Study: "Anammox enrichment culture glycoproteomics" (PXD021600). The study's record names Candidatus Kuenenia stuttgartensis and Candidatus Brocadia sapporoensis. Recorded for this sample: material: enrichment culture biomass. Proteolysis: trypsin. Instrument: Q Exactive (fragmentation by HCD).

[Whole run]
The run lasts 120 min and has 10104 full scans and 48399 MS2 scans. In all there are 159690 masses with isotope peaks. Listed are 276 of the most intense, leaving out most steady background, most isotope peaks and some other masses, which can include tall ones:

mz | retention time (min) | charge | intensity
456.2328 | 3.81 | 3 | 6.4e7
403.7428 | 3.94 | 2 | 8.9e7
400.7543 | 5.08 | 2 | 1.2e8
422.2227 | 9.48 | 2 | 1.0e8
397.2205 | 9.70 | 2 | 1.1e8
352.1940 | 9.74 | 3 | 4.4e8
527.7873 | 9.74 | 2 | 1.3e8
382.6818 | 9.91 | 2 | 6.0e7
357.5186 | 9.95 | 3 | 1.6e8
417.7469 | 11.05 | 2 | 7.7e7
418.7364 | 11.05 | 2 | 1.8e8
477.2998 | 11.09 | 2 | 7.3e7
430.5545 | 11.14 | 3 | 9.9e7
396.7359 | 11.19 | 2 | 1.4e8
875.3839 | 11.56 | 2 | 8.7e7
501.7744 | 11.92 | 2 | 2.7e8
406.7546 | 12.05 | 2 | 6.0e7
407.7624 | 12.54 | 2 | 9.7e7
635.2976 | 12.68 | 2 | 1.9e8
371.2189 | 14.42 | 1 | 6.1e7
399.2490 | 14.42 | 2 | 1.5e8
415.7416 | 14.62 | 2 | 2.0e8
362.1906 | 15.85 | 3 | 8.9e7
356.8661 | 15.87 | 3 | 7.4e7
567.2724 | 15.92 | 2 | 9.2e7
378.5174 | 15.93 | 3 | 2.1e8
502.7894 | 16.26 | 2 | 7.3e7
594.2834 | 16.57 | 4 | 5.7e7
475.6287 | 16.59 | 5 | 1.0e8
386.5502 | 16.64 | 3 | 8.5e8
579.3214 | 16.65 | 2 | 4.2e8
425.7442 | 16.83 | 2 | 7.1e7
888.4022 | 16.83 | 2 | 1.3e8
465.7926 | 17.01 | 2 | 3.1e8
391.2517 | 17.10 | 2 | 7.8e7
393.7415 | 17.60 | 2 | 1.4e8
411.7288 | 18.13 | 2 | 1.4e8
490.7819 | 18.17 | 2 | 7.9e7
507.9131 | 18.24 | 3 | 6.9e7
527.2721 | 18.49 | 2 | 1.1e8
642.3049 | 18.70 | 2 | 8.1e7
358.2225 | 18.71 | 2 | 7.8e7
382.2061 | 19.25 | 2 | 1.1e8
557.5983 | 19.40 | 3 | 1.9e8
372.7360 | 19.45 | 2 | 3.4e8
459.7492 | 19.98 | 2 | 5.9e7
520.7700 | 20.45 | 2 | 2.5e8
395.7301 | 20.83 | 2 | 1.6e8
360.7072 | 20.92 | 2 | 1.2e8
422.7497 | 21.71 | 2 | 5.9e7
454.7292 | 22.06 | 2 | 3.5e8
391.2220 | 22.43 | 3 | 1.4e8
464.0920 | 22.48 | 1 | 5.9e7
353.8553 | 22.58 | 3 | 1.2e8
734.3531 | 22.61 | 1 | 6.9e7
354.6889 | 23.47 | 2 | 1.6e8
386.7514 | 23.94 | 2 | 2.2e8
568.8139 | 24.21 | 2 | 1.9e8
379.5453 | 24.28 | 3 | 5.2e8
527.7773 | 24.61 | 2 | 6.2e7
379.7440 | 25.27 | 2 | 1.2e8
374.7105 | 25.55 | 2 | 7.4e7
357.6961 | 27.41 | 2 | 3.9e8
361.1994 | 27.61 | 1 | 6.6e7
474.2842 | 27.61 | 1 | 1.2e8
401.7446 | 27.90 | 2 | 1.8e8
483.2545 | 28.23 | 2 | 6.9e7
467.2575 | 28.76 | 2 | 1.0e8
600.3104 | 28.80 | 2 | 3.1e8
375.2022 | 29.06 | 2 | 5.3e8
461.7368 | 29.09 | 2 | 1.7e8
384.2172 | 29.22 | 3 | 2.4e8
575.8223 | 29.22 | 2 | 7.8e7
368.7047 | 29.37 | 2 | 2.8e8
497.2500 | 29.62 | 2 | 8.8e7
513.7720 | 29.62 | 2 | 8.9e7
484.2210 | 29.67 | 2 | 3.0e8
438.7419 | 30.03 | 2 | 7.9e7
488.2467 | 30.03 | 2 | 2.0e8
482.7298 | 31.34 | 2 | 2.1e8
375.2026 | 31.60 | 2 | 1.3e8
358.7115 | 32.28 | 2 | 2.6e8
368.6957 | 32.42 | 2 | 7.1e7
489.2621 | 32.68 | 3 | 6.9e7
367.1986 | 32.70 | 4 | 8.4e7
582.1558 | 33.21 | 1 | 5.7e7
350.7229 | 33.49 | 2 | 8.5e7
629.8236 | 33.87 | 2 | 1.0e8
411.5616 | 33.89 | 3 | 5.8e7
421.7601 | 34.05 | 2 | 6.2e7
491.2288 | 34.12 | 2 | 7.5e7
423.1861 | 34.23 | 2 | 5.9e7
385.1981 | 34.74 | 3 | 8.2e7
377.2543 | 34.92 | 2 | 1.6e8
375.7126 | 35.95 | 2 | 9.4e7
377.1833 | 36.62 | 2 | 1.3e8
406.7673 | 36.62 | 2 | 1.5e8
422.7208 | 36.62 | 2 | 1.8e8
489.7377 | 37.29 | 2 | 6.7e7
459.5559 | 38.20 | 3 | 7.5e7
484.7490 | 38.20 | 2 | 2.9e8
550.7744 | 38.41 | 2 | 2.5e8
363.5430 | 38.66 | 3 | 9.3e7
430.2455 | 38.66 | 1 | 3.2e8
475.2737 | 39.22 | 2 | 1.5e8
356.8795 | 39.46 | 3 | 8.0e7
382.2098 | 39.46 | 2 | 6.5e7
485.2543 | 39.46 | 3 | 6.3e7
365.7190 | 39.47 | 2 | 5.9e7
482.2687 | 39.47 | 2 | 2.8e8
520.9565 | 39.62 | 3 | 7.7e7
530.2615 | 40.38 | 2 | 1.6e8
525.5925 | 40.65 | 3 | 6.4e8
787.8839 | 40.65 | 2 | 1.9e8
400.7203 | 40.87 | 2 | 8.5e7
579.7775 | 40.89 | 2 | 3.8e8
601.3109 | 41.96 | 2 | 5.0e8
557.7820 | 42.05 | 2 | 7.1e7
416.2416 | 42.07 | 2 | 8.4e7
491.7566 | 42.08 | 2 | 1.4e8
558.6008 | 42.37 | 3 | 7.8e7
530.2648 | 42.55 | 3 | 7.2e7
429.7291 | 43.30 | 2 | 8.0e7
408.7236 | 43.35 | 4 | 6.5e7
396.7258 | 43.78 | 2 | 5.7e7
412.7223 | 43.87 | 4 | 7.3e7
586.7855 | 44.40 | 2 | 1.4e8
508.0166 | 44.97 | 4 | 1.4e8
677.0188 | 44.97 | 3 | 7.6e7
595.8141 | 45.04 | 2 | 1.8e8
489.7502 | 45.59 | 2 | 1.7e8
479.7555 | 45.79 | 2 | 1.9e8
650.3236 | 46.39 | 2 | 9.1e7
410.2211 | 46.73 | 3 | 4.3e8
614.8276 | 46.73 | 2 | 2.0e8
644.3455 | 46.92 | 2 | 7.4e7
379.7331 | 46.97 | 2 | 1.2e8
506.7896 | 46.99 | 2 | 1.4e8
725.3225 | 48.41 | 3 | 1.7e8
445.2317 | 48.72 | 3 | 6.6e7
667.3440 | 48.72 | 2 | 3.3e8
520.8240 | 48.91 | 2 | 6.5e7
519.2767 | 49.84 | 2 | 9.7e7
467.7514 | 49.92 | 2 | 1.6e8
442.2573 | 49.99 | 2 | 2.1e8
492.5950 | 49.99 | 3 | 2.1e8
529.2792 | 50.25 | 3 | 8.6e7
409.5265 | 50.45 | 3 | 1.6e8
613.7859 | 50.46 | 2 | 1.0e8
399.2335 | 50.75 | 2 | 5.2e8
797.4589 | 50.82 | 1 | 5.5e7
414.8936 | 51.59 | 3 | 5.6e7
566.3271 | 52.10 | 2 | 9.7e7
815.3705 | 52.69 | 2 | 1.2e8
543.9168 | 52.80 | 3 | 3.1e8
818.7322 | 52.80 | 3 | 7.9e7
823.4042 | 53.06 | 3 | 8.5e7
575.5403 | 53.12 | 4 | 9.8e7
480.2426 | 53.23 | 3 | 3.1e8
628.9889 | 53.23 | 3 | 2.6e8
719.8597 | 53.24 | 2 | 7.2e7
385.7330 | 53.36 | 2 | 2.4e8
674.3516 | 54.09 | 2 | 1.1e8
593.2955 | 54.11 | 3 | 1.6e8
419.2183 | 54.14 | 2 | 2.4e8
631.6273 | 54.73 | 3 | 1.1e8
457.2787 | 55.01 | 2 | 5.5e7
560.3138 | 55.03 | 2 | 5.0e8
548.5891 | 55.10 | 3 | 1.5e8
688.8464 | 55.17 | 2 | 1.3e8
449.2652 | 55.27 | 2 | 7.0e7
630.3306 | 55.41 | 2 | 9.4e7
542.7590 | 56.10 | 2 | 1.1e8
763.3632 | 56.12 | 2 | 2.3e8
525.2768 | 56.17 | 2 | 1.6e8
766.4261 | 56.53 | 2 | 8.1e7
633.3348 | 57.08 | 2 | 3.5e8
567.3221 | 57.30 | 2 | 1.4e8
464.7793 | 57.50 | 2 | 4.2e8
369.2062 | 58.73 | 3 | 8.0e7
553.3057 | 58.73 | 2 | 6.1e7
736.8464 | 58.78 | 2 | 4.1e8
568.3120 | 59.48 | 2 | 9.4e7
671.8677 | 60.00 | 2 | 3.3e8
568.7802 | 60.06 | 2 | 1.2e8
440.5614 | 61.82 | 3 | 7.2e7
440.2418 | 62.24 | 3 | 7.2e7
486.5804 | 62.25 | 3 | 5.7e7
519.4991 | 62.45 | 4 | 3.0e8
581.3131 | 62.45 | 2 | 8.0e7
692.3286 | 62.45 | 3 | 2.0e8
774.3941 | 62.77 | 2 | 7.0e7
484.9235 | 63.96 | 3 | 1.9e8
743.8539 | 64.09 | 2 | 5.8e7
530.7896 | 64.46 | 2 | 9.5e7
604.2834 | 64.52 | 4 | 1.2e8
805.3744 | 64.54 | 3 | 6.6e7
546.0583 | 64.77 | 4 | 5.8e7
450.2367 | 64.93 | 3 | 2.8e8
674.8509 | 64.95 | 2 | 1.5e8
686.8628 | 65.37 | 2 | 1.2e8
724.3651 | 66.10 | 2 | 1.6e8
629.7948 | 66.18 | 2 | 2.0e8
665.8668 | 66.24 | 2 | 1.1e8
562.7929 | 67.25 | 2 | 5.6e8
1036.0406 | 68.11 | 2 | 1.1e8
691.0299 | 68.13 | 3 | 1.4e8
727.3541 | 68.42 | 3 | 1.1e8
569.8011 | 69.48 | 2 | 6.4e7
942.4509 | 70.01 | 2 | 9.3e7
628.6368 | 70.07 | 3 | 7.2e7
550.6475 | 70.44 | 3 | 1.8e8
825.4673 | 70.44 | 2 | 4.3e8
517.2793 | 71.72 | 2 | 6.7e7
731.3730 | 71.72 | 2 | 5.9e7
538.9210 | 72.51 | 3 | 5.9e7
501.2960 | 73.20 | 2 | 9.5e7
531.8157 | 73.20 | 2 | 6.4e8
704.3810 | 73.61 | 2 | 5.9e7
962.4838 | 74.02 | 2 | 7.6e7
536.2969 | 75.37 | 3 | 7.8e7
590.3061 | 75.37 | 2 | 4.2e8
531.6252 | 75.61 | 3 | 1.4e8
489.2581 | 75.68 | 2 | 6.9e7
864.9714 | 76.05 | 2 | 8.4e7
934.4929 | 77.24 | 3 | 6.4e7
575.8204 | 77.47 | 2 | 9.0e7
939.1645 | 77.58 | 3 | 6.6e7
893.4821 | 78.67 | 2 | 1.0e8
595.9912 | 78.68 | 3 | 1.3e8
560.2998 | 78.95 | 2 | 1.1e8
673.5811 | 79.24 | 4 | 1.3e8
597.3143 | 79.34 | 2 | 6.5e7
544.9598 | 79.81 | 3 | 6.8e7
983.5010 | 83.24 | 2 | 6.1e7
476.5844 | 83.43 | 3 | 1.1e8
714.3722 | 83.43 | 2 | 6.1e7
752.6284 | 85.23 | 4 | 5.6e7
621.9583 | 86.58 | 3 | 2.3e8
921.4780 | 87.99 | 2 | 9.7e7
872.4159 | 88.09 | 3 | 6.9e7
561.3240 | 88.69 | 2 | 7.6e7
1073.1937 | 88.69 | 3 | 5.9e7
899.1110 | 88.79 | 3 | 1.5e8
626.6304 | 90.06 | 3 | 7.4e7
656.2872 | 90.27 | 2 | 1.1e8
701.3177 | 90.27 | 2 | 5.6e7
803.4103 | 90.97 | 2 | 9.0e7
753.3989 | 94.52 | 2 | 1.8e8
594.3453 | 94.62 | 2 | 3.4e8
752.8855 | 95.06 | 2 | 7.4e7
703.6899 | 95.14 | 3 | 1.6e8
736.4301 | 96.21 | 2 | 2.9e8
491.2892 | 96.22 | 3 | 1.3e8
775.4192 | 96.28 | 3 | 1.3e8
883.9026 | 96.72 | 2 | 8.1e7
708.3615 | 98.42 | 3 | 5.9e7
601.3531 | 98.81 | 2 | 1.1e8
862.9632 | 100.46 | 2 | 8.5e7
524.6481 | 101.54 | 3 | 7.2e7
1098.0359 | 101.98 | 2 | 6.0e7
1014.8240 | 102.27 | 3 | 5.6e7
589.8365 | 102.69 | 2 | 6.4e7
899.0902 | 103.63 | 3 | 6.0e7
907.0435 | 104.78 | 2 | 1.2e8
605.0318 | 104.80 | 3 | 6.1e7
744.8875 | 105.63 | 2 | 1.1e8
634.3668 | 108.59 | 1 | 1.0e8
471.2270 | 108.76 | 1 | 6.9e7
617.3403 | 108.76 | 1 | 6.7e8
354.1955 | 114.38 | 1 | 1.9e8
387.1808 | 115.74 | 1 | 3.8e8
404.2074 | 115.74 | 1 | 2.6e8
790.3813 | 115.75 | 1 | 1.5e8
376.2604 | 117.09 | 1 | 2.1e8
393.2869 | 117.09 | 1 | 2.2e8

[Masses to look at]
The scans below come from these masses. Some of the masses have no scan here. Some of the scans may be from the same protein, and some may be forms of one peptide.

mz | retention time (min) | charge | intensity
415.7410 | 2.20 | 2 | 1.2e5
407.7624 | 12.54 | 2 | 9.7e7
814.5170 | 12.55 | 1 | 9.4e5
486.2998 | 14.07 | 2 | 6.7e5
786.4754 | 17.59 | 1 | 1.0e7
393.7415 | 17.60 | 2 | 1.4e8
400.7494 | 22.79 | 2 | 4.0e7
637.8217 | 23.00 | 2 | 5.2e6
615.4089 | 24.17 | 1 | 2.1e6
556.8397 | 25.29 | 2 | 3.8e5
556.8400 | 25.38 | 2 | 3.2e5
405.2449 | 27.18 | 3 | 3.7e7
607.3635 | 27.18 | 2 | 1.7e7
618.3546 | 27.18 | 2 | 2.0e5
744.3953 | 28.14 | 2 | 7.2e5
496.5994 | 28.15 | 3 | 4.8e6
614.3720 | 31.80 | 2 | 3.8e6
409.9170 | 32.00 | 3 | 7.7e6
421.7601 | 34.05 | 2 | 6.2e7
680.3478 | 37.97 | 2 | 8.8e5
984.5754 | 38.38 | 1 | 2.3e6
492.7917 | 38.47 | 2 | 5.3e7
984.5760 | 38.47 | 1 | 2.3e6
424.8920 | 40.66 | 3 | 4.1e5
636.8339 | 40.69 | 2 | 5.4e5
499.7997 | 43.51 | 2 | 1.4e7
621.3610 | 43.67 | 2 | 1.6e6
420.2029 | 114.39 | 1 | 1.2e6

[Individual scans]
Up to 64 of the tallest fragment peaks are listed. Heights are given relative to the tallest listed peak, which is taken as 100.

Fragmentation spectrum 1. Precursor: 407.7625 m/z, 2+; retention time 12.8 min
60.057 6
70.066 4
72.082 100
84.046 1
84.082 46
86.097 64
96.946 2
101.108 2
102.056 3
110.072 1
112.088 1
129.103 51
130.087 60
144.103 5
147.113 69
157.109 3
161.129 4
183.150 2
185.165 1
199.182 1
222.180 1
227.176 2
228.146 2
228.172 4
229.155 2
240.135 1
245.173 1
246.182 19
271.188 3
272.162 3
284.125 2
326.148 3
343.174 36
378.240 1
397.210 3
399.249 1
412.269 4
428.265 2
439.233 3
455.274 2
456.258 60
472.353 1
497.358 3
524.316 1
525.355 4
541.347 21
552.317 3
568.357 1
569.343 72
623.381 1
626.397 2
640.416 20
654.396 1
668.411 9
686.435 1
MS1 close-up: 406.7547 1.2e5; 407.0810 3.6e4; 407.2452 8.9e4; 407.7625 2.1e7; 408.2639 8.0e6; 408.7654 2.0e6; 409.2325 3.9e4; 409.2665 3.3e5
First choice: RADLLVK, probability 99%
Source protein: Co-chaperonin GroES (groES, Q1PY42, Kuenenia stuttgartiensis)
Labelled peaks: [(72.082, "imm V"), (569.343, "b5"), (147.113, "y1"), (86.097, "imm L/I"), (130.087, "y1-17"), (456.258, "b4"), (129.103, "y1-18"), (84.082, "imm K-17"), (343.174, "b3"), (541.347, "a5"), (640.416, "a6"), (246.182, "y2"), (668.411, "b6"), (228.172, "y2-18"), (326.148, "b3-17"), (439.233, "b4-17"), (552.317, "b5-17"), (101.108, "imm K"), (227.176, "LL internal"), (228.146, "b2"), (428.265, "a4"), (229.155, "y2-17"), (112.088, "imm R-17"), (472.353, "y4"), (199.182, "LL-28 internal"), (399.249, "parent-17^2+")]

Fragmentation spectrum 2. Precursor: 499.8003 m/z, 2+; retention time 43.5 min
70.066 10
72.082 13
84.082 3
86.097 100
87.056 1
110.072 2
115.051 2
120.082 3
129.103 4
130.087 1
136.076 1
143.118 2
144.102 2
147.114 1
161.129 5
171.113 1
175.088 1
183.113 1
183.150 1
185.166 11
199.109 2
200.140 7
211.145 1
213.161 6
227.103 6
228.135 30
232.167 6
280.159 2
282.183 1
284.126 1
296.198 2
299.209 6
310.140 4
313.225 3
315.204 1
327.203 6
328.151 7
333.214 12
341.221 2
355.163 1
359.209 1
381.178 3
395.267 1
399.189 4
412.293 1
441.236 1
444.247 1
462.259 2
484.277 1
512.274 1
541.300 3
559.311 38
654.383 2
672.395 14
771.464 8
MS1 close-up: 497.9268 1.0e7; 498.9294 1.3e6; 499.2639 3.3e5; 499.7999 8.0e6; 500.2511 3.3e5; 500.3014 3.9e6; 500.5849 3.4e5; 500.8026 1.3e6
First choice: not identified

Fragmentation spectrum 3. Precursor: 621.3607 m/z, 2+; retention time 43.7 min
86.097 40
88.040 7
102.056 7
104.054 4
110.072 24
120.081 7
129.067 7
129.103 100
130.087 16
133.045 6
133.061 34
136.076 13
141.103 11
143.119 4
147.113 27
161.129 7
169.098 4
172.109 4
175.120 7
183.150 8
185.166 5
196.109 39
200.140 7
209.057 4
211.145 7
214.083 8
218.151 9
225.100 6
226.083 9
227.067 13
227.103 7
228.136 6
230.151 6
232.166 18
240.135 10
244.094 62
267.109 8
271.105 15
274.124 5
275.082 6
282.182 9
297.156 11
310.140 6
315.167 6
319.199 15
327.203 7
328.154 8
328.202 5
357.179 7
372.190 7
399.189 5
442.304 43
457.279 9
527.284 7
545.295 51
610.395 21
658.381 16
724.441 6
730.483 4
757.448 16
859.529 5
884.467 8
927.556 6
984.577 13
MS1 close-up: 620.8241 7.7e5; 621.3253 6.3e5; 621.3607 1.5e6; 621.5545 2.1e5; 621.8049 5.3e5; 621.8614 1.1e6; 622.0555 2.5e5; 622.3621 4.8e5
First choice: [Formyl]-TKGGIVLPETAK, probability 85%
Source protein: Co-chaperonin GroES (groES, Q1PY42, Kuenenia stuttgartiensis)
Labelled peaks: [(129.103, "y1-18"), (545.295, "y5"), (86.097, "imm L/I"), (147.113, "y1"), (130.087, "y1-17"), (757.448, "y7"), (658.381, "y6"), (319.199, "y3"), (984.577, "y10"), (297.156, "b3-18"), (240.135, "b2-18"), (218.151, "y2"), (328.154, "PET internal"), (200.140, "y2-18"), (372.190, "b4"), (102.056, "a1"), (527.284, "y5-18"), (327.203, "GGIV internal"), (230.151, "a2"), (927.556, "y9"), (310.140, "PET-18 internal"), (228.136, "GGI internal"), (315.167, "b3"), (399.189, "PETA internal")]

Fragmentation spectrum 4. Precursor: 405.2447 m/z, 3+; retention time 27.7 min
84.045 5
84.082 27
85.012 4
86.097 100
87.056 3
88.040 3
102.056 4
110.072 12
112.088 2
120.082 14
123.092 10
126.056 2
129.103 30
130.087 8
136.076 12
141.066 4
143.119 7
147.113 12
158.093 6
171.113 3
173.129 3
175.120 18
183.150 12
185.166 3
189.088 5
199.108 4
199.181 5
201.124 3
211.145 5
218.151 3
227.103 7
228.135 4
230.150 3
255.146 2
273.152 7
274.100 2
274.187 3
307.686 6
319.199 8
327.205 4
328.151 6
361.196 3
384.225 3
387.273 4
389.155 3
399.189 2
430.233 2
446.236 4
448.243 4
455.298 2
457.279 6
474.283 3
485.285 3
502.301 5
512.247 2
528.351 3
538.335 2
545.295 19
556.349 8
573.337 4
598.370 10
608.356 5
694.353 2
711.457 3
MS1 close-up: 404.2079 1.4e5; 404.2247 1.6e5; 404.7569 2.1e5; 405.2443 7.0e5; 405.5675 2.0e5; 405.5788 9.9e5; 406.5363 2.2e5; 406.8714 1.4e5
Compared with scan 3, the neutral mass is about 27.99 Da lighter. Recurring here: that scan's y1, y2, y3 and y5.
First choice: TKGGIVLPETAK, probability 99%
Source protein: Co-chaperonin GroES (groES, Q1PY42, Kuenenia stuttgartiensis)
Labelled peaks: [(86.097, "imm L/I"), (129.103, "y1-18"), (84.082, "imm K-17"), (545.295, "y5"), (147.113, "y1"), (319.199, "y3"), (556.349, "b6"), (130.087, "y1-17"), (273.152, "y5^2+"), (457.279, "b5"), (328.151, "PET internal"), (84.045, "imm E-18"), (102.056, "imm E"), (327.205, "GGIV internal"), (448.243, "y4"), (228.135, "GGI internal"), (218.151, "y2"), (528.351, "a6"), (201.124, "y2-17"), (230.150, "b2"), (399.189, "PETA internal"), (430.233, "y4-18"), (538.335, "b6-18")]

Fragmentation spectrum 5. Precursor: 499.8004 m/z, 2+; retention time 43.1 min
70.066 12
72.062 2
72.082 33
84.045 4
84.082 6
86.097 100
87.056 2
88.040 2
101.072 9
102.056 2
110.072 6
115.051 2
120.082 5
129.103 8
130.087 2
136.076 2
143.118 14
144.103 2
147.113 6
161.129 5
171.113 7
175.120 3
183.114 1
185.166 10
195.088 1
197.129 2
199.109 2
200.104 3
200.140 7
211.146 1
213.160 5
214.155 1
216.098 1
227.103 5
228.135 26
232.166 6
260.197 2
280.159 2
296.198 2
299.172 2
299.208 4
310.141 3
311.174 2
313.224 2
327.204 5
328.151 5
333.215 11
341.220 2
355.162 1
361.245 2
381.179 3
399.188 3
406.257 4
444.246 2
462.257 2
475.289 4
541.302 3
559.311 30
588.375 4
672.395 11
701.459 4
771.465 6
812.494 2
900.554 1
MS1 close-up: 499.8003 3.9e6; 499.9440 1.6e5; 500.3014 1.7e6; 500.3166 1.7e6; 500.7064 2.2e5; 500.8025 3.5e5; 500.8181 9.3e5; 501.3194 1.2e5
First choice: no peptide assigned

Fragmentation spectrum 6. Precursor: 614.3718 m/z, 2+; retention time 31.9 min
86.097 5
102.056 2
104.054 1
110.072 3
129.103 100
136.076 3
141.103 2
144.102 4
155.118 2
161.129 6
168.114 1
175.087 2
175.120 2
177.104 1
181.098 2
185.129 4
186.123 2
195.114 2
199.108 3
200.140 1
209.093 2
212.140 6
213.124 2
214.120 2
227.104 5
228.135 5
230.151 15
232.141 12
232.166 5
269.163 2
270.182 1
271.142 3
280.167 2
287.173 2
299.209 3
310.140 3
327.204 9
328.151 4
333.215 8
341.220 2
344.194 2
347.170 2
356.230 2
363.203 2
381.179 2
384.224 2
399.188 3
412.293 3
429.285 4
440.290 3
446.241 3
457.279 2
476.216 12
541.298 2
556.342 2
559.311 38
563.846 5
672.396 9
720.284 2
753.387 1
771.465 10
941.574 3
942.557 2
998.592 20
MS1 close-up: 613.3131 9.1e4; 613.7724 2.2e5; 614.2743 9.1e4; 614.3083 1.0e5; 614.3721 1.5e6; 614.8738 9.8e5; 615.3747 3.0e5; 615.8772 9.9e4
First choice: none found

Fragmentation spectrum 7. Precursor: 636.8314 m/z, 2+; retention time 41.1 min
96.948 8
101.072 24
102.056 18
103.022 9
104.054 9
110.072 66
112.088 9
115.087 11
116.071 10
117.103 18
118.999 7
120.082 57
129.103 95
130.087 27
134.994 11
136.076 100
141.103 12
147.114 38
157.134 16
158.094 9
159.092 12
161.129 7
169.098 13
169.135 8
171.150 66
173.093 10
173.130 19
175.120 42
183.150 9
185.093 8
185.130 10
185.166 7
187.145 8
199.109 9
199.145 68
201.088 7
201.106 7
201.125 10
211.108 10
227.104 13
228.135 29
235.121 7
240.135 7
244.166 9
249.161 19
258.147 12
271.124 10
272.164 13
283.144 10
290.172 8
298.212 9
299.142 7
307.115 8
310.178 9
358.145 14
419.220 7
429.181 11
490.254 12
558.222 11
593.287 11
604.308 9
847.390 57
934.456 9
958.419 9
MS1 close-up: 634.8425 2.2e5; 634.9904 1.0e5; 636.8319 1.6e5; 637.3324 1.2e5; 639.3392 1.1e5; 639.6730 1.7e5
First choice: VVVQPMEAEE[Methyl]K, probability 85%
Source protein: Co-chaperonin GroES (groES, Q1PY42, Kuenenia stuttgartiensis)
Labelled peaks: [(129.103, "y1-18"), (199.145, "b2"), (171.150, "a2"), (847.390, "y7"), (147.114, "y1"), (130.087, "y1-17"), (101.072, "imm Q"), (102.056, "imm E"), (358.145, "PME internal"), (272.164, "y2-18"), (490.254, "y4"), (558.222, "PMEAE internal"), (429.181, "PMEA internal"), (958.419, "y8-17"), (104.054, "imm M"), (298.212, "b3"), (290.172, "y2")]

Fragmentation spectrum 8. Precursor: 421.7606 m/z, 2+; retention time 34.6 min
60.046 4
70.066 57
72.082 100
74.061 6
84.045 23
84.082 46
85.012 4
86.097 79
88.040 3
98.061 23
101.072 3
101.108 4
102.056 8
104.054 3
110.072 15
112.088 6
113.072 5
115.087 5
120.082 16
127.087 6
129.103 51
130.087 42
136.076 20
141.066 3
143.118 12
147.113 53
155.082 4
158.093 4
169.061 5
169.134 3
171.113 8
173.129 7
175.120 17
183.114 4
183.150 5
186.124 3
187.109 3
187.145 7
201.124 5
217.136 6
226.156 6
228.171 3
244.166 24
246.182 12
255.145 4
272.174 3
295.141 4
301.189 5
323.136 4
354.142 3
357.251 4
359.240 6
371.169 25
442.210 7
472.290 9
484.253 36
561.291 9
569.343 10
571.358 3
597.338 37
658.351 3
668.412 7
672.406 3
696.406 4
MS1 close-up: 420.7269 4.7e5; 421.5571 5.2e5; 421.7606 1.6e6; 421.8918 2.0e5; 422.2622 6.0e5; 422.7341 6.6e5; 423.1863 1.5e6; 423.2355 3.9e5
Relative to scan 1, the neutral mass is about 28.00 Da heavier. Shared peaks include scan 1's y1 and y2. Shifted by that mass: that scan's b3 to 371.169, b4 to 484.253, b5 to 597.338, b6 to 696.406.
First choice: [Formyl]-RADLLVK, probability 75%
Source protein: Co-chaperonin GroES (groES, Q1PY42, Kuenenia stuttgartiensis), if the peptide is right
Labelled peaks: [(72.082, "imm V"), (86.097, "imm L/I"), (147.113, "y1"), (129.103, "y1-18"), (84.082, "imm K-17"), (130.087, "y1-17"), (597.338, "b5"), (484.253, "b4"), (371.169, "b3"), (246.182, "y2"), (569.343, "a5"), (668.412, "a6"), (112.088, "imm R-17"), (696.406, "b6"), (101.108, "imm K"), (88.040, "imm D"), (354.142, "b3-17"), (228.171, "y2-18")]

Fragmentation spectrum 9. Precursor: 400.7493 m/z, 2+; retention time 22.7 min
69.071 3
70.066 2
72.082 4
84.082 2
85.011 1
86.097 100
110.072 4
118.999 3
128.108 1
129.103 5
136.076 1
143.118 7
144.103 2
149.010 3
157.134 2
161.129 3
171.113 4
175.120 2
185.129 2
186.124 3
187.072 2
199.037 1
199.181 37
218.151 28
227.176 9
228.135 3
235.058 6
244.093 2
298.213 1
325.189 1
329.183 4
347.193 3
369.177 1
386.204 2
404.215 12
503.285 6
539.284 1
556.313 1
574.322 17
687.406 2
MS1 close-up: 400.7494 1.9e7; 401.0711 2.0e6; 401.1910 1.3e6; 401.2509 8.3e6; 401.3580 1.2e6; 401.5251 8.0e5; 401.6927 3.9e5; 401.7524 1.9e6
First choice: unknown

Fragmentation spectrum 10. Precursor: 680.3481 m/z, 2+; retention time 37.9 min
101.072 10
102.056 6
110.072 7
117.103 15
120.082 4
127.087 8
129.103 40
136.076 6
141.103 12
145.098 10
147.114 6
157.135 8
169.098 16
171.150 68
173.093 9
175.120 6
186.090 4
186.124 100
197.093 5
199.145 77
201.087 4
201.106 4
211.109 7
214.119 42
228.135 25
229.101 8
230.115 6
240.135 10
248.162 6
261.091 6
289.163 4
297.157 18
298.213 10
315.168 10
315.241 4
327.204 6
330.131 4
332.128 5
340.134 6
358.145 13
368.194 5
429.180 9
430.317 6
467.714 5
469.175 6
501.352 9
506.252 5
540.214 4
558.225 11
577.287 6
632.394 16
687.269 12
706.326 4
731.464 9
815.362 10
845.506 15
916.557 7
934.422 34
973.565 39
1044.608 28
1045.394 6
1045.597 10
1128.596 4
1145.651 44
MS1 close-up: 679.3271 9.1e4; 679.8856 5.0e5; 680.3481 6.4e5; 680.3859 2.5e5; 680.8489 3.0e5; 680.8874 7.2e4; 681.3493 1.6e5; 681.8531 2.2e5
Against scan 7, this peptide measures about 87.03 Da heavier. Recurring here: that scan's b2 and b3. Moved by the same mass: scan 7's y4 to 577.287 (y5 here), y7 to 934.422 (y8 here).
First choice: VVVQPMEAEEKT, probability 99%
Source protein: Co-chaperonin GroES (groES, Q1PY42, Kuenenia stuttgartiensis)
Labelled peaks: [(199.145, "b2"), (171.150, "a2"), (934.422, "y8"), (358.145, "PME internal"), (687.269, "PMEAEE internal"), (558.225, "PMEAE internal"), (101.072, "imm Q"), (298.213, "b3"), (429.180, "PMEA internal"), (340.134, "PME-18 internal"), (577.287, "y5"), (327.204, "VVQ internal"), (102.056, "y1-18"), (248.162, "y2"), (332.128, "MEA internal"), (506.252, "y4"), (467.714, "y8^2+"), (706.326, "y6"), (330.131, "EAE internal")]

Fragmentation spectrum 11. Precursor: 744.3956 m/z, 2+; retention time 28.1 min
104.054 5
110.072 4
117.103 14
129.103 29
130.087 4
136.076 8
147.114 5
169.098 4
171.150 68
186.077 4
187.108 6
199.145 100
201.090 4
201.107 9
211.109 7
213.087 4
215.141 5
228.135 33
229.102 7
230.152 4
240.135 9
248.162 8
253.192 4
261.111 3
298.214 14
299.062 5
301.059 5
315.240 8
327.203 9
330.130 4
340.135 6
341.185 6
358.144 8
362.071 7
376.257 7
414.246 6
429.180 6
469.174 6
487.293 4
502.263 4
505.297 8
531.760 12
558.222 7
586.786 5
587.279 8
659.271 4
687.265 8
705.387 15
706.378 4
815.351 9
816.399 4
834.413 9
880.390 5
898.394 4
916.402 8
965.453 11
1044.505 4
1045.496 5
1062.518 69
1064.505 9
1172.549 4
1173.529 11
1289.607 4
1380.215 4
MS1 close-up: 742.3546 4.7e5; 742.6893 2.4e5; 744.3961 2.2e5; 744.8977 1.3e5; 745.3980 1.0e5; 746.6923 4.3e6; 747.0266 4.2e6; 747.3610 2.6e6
Relative to scan 10, this peptide measures about 128.09 Da heavier. Recurring here: that scan's b2 and b3. Moved by the same mass, divided by the ion's charge: scan 10's y2 to 376.257 (y3 here), y5 to 705.387 (y6 here), y6 to 834.413 (y7 here), y8 to 1062.518 (y9 here), y8^2+ to 531.760 (y9^2+ here).
First choice: VVVQPMEAEEKTK, probability 99%
Source protein: Co-chaperonin GroES (groES, Q1PY42, Kuenenia stuttgartiensis)
Labelled peaks: [(199.145, "b2"), (1062.518, "y9"), (171.150, "a2"), (228.135, "VQ internal"), (129.103, "y1-18"), (705.387, "y6"), (298.214, "b3"), (531.760, "y9^2+"), (965.453, "y8"), (1173.529, "y10-17"), (834.413, "y7"), (327.203, "VVQ internal"), (201.107, "PM-28 internal"), (248.162, "y2"), (687.265, "PMEAEE internal"), (587.279, "y10-17^2+"), (358.144, "PME internal"), (505.297, "y4"), (229.102, "PM internal"), (376.257, "y3"), (558.222, "PMEAE internal"), (340.135, "PME-18 internal"), (429.180, "PMEA internal"), (147.114, "y1"), (104.054, "imm M"), (586.786, "y10-18^2+"), (1045.496, "y9-17"), (201.090, "EA internal"), (230.152, "y2-18"), (487.293, "y4-18"), (1044.505, "y9-18"), (130.087, "y1-17"), (330.130, "EAE internal"), (1172.549, "y10-18"), (816.399, "y7-18")]

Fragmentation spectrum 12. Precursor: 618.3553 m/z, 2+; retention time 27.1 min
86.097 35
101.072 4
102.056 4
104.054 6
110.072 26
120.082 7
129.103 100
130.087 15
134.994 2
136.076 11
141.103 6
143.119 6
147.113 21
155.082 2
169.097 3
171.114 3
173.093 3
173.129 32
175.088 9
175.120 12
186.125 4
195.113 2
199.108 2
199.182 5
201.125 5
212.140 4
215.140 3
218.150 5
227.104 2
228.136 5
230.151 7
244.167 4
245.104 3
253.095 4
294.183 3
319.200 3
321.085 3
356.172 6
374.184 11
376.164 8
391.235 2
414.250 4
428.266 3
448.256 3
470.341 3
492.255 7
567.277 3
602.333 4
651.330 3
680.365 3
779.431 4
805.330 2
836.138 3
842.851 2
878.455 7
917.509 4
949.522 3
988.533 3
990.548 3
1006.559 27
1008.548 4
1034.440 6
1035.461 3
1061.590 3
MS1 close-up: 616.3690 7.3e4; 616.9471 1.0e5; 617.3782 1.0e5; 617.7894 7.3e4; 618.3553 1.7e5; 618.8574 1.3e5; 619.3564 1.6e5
Relative to scan 4, the neutral mass is about 21.98 Da heavier. Recurring here: scan 4's b2, y1, y2 and y3. Shifted by that mass: that scan's y5 to 567.277.
First choice: TKGGIVLPETAK with a sodium ion in place of a proton (+21.982 Da); the site is not settled, probability 90%
Source protein: Co-chaperonin GroES (groES, Q1PY42, Kuenenia stuttgartiensis)
Labelled peaks: [(129.103, "y1-18"), (86.097, "imm L/I"), (1006.559, "y10"), (147.113, "y1"), (130.087, "y1-17"), (230.151, "b2"), (228.136, "GGI internal"), (201.125, "y2-17"), (218.150, "y2"), (212.140, "b2-18"), (917.509, "b9"), (779.431, "y7"), (319.200, "y3"), (567.277, "y5"), (680.365, "y6")]

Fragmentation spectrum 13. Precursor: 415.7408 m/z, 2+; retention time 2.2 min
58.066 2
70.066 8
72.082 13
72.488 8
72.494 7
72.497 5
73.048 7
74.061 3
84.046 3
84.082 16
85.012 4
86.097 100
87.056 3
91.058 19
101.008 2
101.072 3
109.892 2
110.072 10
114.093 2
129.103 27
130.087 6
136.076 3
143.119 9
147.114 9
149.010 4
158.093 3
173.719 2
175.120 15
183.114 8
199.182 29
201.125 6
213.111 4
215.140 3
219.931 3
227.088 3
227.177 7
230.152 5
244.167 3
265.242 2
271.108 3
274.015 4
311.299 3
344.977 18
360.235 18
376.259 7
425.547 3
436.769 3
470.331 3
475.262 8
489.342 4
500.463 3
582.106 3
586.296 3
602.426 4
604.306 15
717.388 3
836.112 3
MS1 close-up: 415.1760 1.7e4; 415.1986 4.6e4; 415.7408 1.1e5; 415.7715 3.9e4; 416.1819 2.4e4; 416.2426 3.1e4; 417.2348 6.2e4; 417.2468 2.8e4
First choice: LLEN[Deamidated]GKR, probability 99%
Source protein: Co-chaperonin GroES (groES, Q1PY42, Kuenenia stuttgartiensis)
Labelled peaks: [(86.097, "imm L/I"), (199.182, "a2"), (360.235, "y3"), (84.082, "imm K-17"), (604.306, "y5"), (175.120, "y1"), (475.262, "y4"), (227.177, "b2"), (717.388, "y6"), (586.296, "y5-18"), (84.046, "imm E-18"), (158.093, "y1-17")]

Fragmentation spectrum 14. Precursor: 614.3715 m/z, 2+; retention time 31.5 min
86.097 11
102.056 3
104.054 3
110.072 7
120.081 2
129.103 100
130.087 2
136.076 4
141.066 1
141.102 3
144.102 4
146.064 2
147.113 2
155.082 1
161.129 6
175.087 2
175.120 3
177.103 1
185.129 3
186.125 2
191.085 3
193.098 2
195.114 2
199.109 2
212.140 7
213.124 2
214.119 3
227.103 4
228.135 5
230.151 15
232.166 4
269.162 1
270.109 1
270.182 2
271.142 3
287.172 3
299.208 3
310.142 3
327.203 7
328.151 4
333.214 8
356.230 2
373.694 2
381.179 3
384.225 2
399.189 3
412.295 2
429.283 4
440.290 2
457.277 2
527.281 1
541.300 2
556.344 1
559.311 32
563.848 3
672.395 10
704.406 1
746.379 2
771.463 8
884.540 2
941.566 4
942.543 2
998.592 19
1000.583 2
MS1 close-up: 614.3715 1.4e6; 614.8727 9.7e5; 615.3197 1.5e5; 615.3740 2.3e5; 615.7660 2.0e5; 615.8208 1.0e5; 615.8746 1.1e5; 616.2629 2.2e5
First choice: no confident match

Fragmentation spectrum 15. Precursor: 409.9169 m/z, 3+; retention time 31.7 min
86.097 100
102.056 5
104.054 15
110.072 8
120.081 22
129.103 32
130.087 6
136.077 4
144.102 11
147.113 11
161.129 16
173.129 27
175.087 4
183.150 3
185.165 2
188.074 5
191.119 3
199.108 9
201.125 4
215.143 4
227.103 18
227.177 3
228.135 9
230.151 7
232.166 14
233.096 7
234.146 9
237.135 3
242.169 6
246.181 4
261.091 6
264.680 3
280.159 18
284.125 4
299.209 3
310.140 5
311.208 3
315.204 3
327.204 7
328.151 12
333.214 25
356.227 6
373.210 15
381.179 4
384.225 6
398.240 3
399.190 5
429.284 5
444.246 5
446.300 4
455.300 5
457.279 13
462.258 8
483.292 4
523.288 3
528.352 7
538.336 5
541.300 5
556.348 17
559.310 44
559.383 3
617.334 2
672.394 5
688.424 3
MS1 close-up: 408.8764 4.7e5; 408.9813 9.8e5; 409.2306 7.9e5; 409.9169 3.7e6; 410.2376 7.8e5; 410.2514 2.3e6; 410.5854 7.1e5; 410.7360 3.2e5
First choice: no reliable match

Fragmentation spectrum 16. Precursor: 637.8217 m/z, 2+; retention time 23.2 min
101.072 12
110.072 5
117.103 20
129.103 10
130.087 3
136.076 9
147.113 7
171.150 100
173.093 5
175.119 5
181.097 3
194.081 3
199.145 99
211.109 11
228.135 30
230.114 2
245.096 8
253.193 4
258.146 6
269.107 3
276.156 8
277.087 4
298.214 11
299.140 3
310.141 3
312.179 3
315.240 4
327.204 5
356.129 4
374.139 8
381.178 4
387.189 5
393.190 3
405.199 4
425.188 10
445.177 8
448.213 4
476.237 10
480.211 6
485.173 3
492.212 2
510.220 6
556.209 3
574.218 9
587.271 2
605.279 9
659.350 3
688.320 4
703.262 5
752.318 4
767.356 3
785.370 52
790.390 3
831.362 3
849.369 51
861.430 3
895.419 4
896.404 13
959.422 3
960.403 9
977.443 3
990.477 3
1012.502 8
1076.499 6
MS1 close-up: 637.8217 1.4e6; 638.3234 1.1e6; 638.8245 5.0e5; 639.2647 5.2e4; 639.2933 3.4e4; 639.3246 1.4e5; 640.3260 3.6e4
Compared with scan 7, the neutral mass is about 1.98 Da heavier. Shared peaks include that scan's b2, b3 and y1. Moved by the same mass: that scan's y7 to 849.369.
First choice: VVVQPM[Oxidation]EAEEK, probability 99%
Source protein: Co-chaperonin GroES (groES, Q1PY42, Kuenenia stuttgartiensis)
Labelled peaks: [(171.150, "a2"), (199.145, "b2"), (785.370, "y7-64"), (849.369, "y7"), (228.135, "VQ internal"), (101.072, "imm Q"), (298.214, "b3"), (425.188, "y7^2+"), (129.103, "y1-18"), (476.237, "y4"), (605.279, "y5"), (960.403, "y8-17"), (574.218, "PM[Oxidation]EAE internal"), (276.156, "y2"), (1012.502, "y9-64"), (445.177, "PM[Oxidation]EA internal"), (374.139, "PM[Oxidation]E internal"), (245.096, "PM[Oxidation] internal"), (147.113, "y1"), (1076.499, "y9"), (480.211, "y8-18^2+"), (258.146, "y2-18"), (327.204, "VVQ internal"), (387.189, "y3-18"), (703.262, "PM[Oxidation]EAEE internal"), (752.318, "y6"), (356.129, "PM[Oxidation]E-18 internal"), (405.199, "y3"), (688.320, "y6-64"), (277.087, "M[Oxidation]E internal"), (130.087, "y1-17"), (831.362, "y7-18"), (393.190, "y7-64^2+"), (959.422, "y8-18"), (587.271, "y5-18")]

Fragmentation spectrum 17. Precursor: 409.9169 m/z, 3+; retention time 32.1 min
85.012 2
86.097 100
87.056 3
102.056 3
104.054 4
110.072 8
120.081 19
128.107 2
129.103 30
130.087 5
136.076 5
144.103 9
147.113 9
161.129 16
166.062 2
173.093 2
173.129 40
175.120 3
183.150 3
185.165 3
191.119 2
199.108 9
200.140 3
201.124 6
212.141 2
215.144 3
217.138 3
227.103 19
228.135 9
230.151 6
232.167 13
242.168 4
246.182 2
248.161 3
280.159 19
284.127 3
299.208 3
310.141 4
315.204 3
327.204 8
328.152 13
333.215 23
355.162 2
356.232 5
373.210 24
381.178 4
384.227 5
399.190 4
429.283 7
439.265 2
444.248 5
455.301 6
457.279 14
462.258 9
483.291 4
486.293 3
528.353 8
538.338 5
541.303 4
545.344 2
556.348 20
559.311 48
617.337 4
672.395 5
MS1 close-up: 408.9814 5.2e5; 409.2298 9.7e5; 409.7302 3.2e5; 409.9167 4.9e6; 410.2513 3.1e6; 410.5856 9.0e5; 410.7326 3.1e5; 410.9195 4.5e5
First choice: no reliable match

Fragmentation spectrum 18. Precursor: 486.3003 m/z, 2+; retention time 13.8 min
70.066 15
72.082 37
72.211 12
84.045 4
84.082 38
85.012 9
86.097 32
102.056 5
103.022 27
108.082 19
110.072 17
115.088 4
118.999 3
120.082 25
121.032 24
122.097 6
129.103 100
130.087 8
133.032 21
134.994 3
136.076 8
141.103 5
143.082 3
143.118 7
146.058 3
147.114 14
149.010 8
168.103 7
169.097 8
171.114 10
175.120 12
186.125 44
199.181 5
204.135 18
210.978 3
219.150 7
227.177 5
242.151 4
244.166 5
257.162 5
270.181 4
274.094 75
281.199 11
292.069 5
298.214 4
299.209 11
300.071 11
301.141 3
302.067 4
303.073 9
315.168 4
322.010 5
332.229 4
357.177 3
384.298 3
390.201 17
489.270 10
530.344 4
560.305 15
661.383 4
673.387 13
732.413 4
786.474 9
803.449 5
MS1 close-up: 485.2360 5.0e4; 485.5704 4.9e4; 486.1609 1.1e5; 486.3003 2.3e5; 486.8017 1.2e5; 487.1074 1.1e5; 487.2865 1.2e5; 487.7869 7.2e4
First choice: GKIIAVGEGK, probability 99%
Source protein: Co-chaperonin GroES (groES, Q1PY42, Kuenenia stuttgartiensis)
Labelled peaks: [(129.103, "y1-18"), (186.125, "b2"), (84.082, "imm K-17"), (72.082, "imm V"), (86.097, "imm L/I"), (204.135, "y2"), (390.201, "y4"), (560.305, "y6"), (147.114, "y1"), (673.387, "y7"), (281.199, "b3-18"), (299.209, "b3"), (489.270, "y5"), (786.474, "y8"), (169.097, "b2-17"), (130.087, "y1-17"), (102.056, "imm E"), (84.045, "imm E-18"), (315.168, "y3-18"), (298.214, "IIA internal"), (357.177, "AVGE internal")]

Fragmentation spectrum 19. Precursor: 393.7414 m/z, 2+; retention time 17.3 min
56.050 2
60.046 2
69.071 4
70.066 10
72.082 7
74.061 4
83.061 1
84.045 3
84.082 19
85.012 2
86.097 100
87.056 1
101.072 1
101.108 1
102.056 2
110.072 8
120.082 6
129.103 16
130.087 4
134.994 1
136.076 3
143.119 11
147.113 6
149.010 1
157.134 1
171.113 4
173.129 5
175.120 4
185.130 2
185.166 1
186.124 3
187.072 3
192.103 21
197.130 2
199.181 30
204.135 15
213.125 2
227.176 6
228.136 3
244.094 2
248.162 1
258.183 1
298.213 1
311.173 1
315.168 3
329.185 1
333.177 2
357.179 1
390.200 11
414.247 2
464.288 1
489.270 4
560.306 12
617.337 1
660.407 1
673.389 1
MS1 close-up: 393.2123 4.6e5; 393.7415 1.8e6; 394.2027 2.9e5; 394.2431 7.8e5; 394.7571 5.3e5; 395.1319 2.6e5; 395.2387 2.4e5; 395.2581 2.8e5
Against scan 18, this peptide measures about 185.12 Da lighter. The peaks in common include that scan's y1, y2, y4, y5, y6 and y7.
First choice: IIAVGEGK, probability 99%
Source protein: Co-chaperonin GroES (groES, Q1PY42, Kuenenia stuttgartiensis)
Labelled peaks: [(86.097, "imm L/I"), (199.181, "a2"), (84.082, "imm K-17"), (129.103, "y1-18"), (204.135, "y2"), (560.306, "y6"), (390.200, "y4"), (143.119, "AV-28 internal"), (72.082, "imm V"), (227.176, "b2"), (147.113, "y1"), (171.113, "AV internal"), (130.087, "y1-17"), (489.270, "y5"), (186.124, "y2-18"), (84.045, "imm E-18"), (187.072, "GE internal"), (315.168, "y3-18"), (228.136, "AVG internal"), (333.177, "y3"), (185.130, "IA internal"), (102.056, "imm E"), (244.094, "GEG internal"), (157.134, "IA-28 internal"), (298.213, "b3"), (673.389, "y7"), (101.108, "imm K"), (357.179, "AVGE internal")]

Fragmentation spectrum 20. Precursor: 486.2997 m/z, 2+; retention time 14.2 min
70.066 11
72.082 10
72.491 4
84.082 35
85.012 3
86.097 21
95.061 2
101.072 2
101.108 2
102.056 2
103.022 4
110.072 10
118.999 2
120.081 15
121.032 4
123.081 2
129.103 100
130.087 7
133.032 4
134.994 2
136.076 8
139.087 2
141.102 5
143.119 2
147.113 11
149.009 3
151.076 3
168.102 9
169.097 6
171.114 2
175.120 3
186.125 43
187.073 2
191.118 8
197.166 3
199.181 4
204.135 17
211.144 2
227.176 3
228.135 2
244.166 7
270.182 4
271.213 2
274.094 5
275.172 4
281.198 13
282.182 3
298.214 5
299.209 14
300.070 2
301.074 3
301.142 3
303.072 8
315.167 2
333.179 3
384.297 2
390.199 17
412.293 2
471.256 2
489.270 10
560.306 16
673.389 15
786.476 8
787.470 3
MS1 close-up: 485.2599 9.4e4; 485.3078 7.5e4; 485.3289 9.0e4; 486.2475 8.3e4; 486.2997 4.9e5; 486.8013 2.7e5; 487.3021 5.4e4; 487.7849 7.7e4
Same precursor as scan 18 and at about the same time. Shared peaks include scan 18's b3, y1, y2, y4, y5, y6, y7 and y8.
First choice: GKIIAVGEGK, probability 99%
Source protein: Co-chaperonin GroES (groES, Q1PY42, Kuenenia stuttgartiensis)
Labelled peaks: [(129.103, "y1-18"), (186.125, "b2"), (84.082, "imm K-17"), (86.097, "imm L/I"), (390.199, "y4"), (204.135, "y2"), (560.306, "y6"), (673.389, "y7"), (299.209, "b3"), (281.198, "b3-18"), (147.113, "y1"), (72.082, "imm V"), (489.270, "y5"), (786.476, "y8"), (130.087, "y1-17"), (169.097, "b2-17"), (298.214, "IIA internal"), (199.181, "II-28 internal"), (333.179, "y3"), (282.182, "b3-17"), (227.176, "II internal"), (228.135, "AVG internal"), (315.167, "y3-18"), (143.119, "AV-28 internal"), (187.073, "GE internal"), (471.256, "y5-18"), (171.114, "AV internal"), (271.213, "a3"), (101.108, "imm K"), (102.056, "imm E"), (384.297, "a4"), (412.293, "b4")]

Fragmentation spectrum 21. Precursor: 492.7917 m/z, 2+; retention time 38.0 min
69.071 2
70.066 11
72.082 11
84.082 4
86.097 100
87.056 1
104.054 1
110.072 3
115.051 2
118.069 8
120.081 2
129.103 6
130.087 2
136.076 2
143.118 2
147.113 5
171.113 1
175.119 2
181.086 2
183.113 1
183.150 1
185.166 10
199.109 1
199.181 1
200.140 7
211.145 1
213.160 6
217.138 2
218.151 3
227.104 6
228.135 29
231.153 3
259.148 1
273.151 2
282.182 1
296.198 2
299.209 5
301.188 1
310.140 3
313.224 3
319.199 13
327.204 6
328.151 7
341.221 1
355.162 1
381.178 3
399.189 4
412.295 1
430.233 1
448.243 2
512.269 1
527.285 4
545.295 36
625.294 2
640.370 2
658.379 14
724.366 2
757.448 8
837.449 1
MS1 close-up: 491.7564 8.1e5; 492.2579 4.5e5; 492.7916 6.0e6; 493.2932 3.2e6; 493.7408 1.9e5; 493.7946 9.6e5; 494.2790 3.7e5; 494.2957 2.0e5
Relative to scan 4, this peptide measures about 229.14 Da lighter. Recurring here: that scan's y1, y2, y3, y4, y5 and y5^2+. Moved by the same mass: that scan's b5 to 228.135 (b3 here), b6 to 327.204 (b4 here).
First choice: GGIVLPETAK, probability 99%
Source protein: Co-chaperonin GroES (groES, Q1PY42, Kuenenia stuttgartiensis)
Labelled peaks: [(86.097, "imm L/I"), (545.295, "y5"), (228.135, "b3"), (658.379, "y6"), (319.199, "y3"), (72.082, "imm V"), (70.066, "imm P"), (185.166, "IV-28 internal"), (757.448, "y7"), (328.151, "PET internal"), (200.140, "a3"), (227.104, "PE internal"), (129.103, "y1-18"), (327.204, "b4"), (213.160, "IV internal"), (147.113, "y1"), (299.209, "a4"), (399.189, "PETA internal"), (527.285, "y5-18"), (84.082, "imm K-17"), (310.140, "PET-18 internal"), (218.151, "y2"), (143.118, "GI-28 internal"), (273.151, "y5^2+"), (640.370, "y6-18"), (448.243, "y4"), (130.087, "y1-17"), (115.051, "b2"), (430.233, "y4-18"), (199.109, "PE-28 internal"), (87.056, "a2"), (211.145, "LP internal"), (183.150, "LP-28 internal"), (301.188, "y3-18"), (171.113, "GI internal")]

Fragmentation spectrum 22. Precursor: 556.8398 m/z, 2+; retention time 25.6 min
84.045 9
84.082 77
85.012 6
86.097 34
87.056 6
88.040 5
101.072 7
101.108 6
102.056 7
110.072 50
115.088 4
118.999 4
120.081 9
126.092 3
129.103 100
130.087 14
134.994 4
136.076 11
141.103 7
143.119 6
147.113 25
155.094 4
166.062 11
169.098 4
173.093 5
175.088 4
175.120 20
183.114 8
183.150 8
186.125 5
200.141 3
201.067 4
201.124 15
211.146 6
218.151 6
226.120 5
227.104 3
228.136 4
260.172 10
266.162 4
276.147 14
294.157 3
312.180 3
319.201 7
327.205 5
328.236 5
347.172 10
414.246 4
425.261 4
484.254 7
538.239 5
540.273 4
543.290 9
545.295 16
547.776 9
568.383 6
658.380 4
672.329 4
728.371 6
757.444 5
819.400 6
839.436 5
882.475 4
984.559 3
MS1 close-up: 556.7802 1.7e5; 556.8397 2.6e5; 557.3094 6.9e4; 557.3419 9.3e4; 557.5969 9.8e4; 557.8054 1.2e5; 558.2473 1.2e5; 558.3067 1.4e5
Compared with scan 4, this peptide measures about 101.05 Da lighter. The peaks in common include that scan's y1, y2, y3 and y5.
First choice: KGGIVLPETAK, probability 99%
Source protein: Co-chaperonin GroES (groES, Q1PY42, Kuenenia stuttgartiensis)
Labelled peaks: [(129.103, "y1-18"), (84.082, "imm K-17"), (86.097, "imm L/I"), (147.113, "y1"), (545.295, "y5"), (201.124, "y2-17"), (130.087, "y1-17"), (84.045, "imm E-18"), (102.056, "imm E"), (319.201, "y3"), (568.383, "b6"), (101.108, "a1"), (218.151, "y2"), (757.444, "y7"), (186.125, "b2"), (226.120, "b3-17"), (327.205, "GGIV internal"), (169.098, "b2-17"), (658.380, "y6"), (228.136, "GGI internal"), (200.141, "y2-18")]

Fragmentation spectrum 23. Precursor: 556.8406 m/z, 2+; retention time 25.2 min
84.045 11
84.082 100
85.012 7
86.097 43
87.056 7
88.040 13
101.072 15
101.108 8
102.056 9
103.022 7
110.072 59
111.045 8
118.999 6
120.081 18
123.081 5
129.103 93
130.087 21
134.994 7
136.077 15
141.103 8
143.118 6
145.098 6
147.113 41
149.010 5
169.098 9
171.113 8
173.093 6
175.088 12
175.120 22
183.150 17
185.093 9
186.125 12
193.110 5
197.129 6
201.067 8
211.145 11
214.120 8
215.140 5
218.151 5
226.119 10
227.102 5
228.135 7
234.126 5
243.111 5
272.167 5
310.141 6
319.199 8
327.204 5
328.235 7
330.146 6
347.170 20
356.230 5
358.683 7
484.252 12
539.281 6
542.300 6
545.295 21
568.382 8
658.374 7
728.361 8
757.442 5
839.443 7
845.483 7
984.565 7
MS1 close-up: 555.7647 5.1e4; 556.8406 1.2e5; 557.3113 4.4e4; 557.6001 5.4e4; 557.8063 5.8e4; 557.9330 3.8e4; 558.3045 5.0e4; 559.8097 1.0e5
The same precursor as scan 22 and at about the same time. Shared peaks include that scan's b2, b6, y1, y2, y3, y5, y6 and y7.
First choice: KGGIVLPETAK, probability 99%
Source protein: Co-chaperonin GroES (groES, Q1PY42, Kuenenia stuttgartiensis)
Labelled peaks: [(84.082, "imm K-17"), (129.103, "y1-18"), (86.097, "imm L/I"), (147.113, "y1"), (130.087, "y1-17"), (545.295, "y5"), (186.125, "b2"), (84.045, "imm E-18"), (226.119, "b3-17"), (169.098, "b2-17"), (102.056, "imm E"), (101.108, "a1"), (568.382, "b6"), (319.199, "y3"), (228.135, "GGI internal"), (658.374, "y6"), (328.235, "a4"), (984.565, "y10"), (218.151, "y2"), (757.442, "y7"), (356.230, "b4"), (327.204, "GGIV internal")]

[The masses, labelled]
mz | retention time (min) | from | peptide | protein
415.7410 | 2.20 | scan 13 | LLEN[Deamidated]GKR | groES
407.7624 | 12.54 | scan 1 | RADLLVK | groES
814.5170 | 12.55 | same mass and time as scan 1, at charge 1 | RADLLVK | groES
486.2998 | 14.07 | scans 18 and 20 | GKIIAVGEGK | groES
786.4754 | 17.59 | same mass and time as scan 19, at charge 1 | IIAVGEGK | groES
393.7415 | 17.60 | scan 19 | IIAVGEGK | groES
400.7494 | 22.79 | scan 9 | unknown | -
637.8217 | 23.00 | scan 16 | VVVQPM[Oxidation]EAEEK | groES
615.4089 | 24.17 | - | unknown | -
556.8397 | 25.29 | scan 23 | KGGIVLPETAK | groES
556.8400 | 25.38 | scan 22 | KGGIVLPETAK | groES
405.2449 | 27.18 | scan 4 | TKGGIVLPETAK | groES
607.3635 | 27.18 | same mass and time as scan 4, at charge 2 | TKGGIVLPETAK | groES
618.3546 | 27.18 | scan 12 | TKGGIVLPETAK with a sodium ion in place of a proton (+21.982 Da); the site is not settled | groES
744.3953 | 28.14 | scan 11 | VVVQPMEAEEKTK | groES
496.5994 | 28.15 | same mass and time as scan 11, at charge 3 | VVVQPMEAEEKTK | groES
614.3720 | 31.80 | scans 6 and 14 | unknown | -
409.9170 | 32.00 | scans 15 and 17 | unknown | -
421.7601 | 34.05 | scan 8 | [Formyl]-RADLLVK (uncertain) | groES, if the peptide is right
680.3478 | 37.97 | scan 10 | VVVQPMEAEEKT | groES
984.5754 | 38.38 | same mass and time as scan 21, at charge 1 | GGIVLPETAK | groES
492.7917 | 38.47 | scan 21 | GGIVLPETAK | groES
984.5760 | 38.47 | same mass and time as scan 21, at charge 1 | GGIVLPETAK | groES
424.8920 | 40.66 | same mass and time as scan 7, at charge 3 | VVVQPMEAEE[Methyl]K | groES
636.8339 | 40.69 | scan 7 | VVVQPMEAEE[Methyl]K | groES
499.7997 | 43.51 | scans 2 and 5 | unknown | -
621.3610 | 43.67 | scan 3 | [Formyl]-TKGGIVLPETAK | groES
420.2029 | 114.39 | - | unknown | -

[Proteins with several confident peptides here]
- Scans 1, 3, 4, 7, 10, 11, 12, 13, 16, 18, 19, 20, 21, 22 and 23: 10 peptides of Co-chaperonin GroES (groES, Q1PY42, Kuenenia stuttgartiensis). These scans cover residues 11-33 and 39-61 of its 96 residues. Scan 8 may belong here too.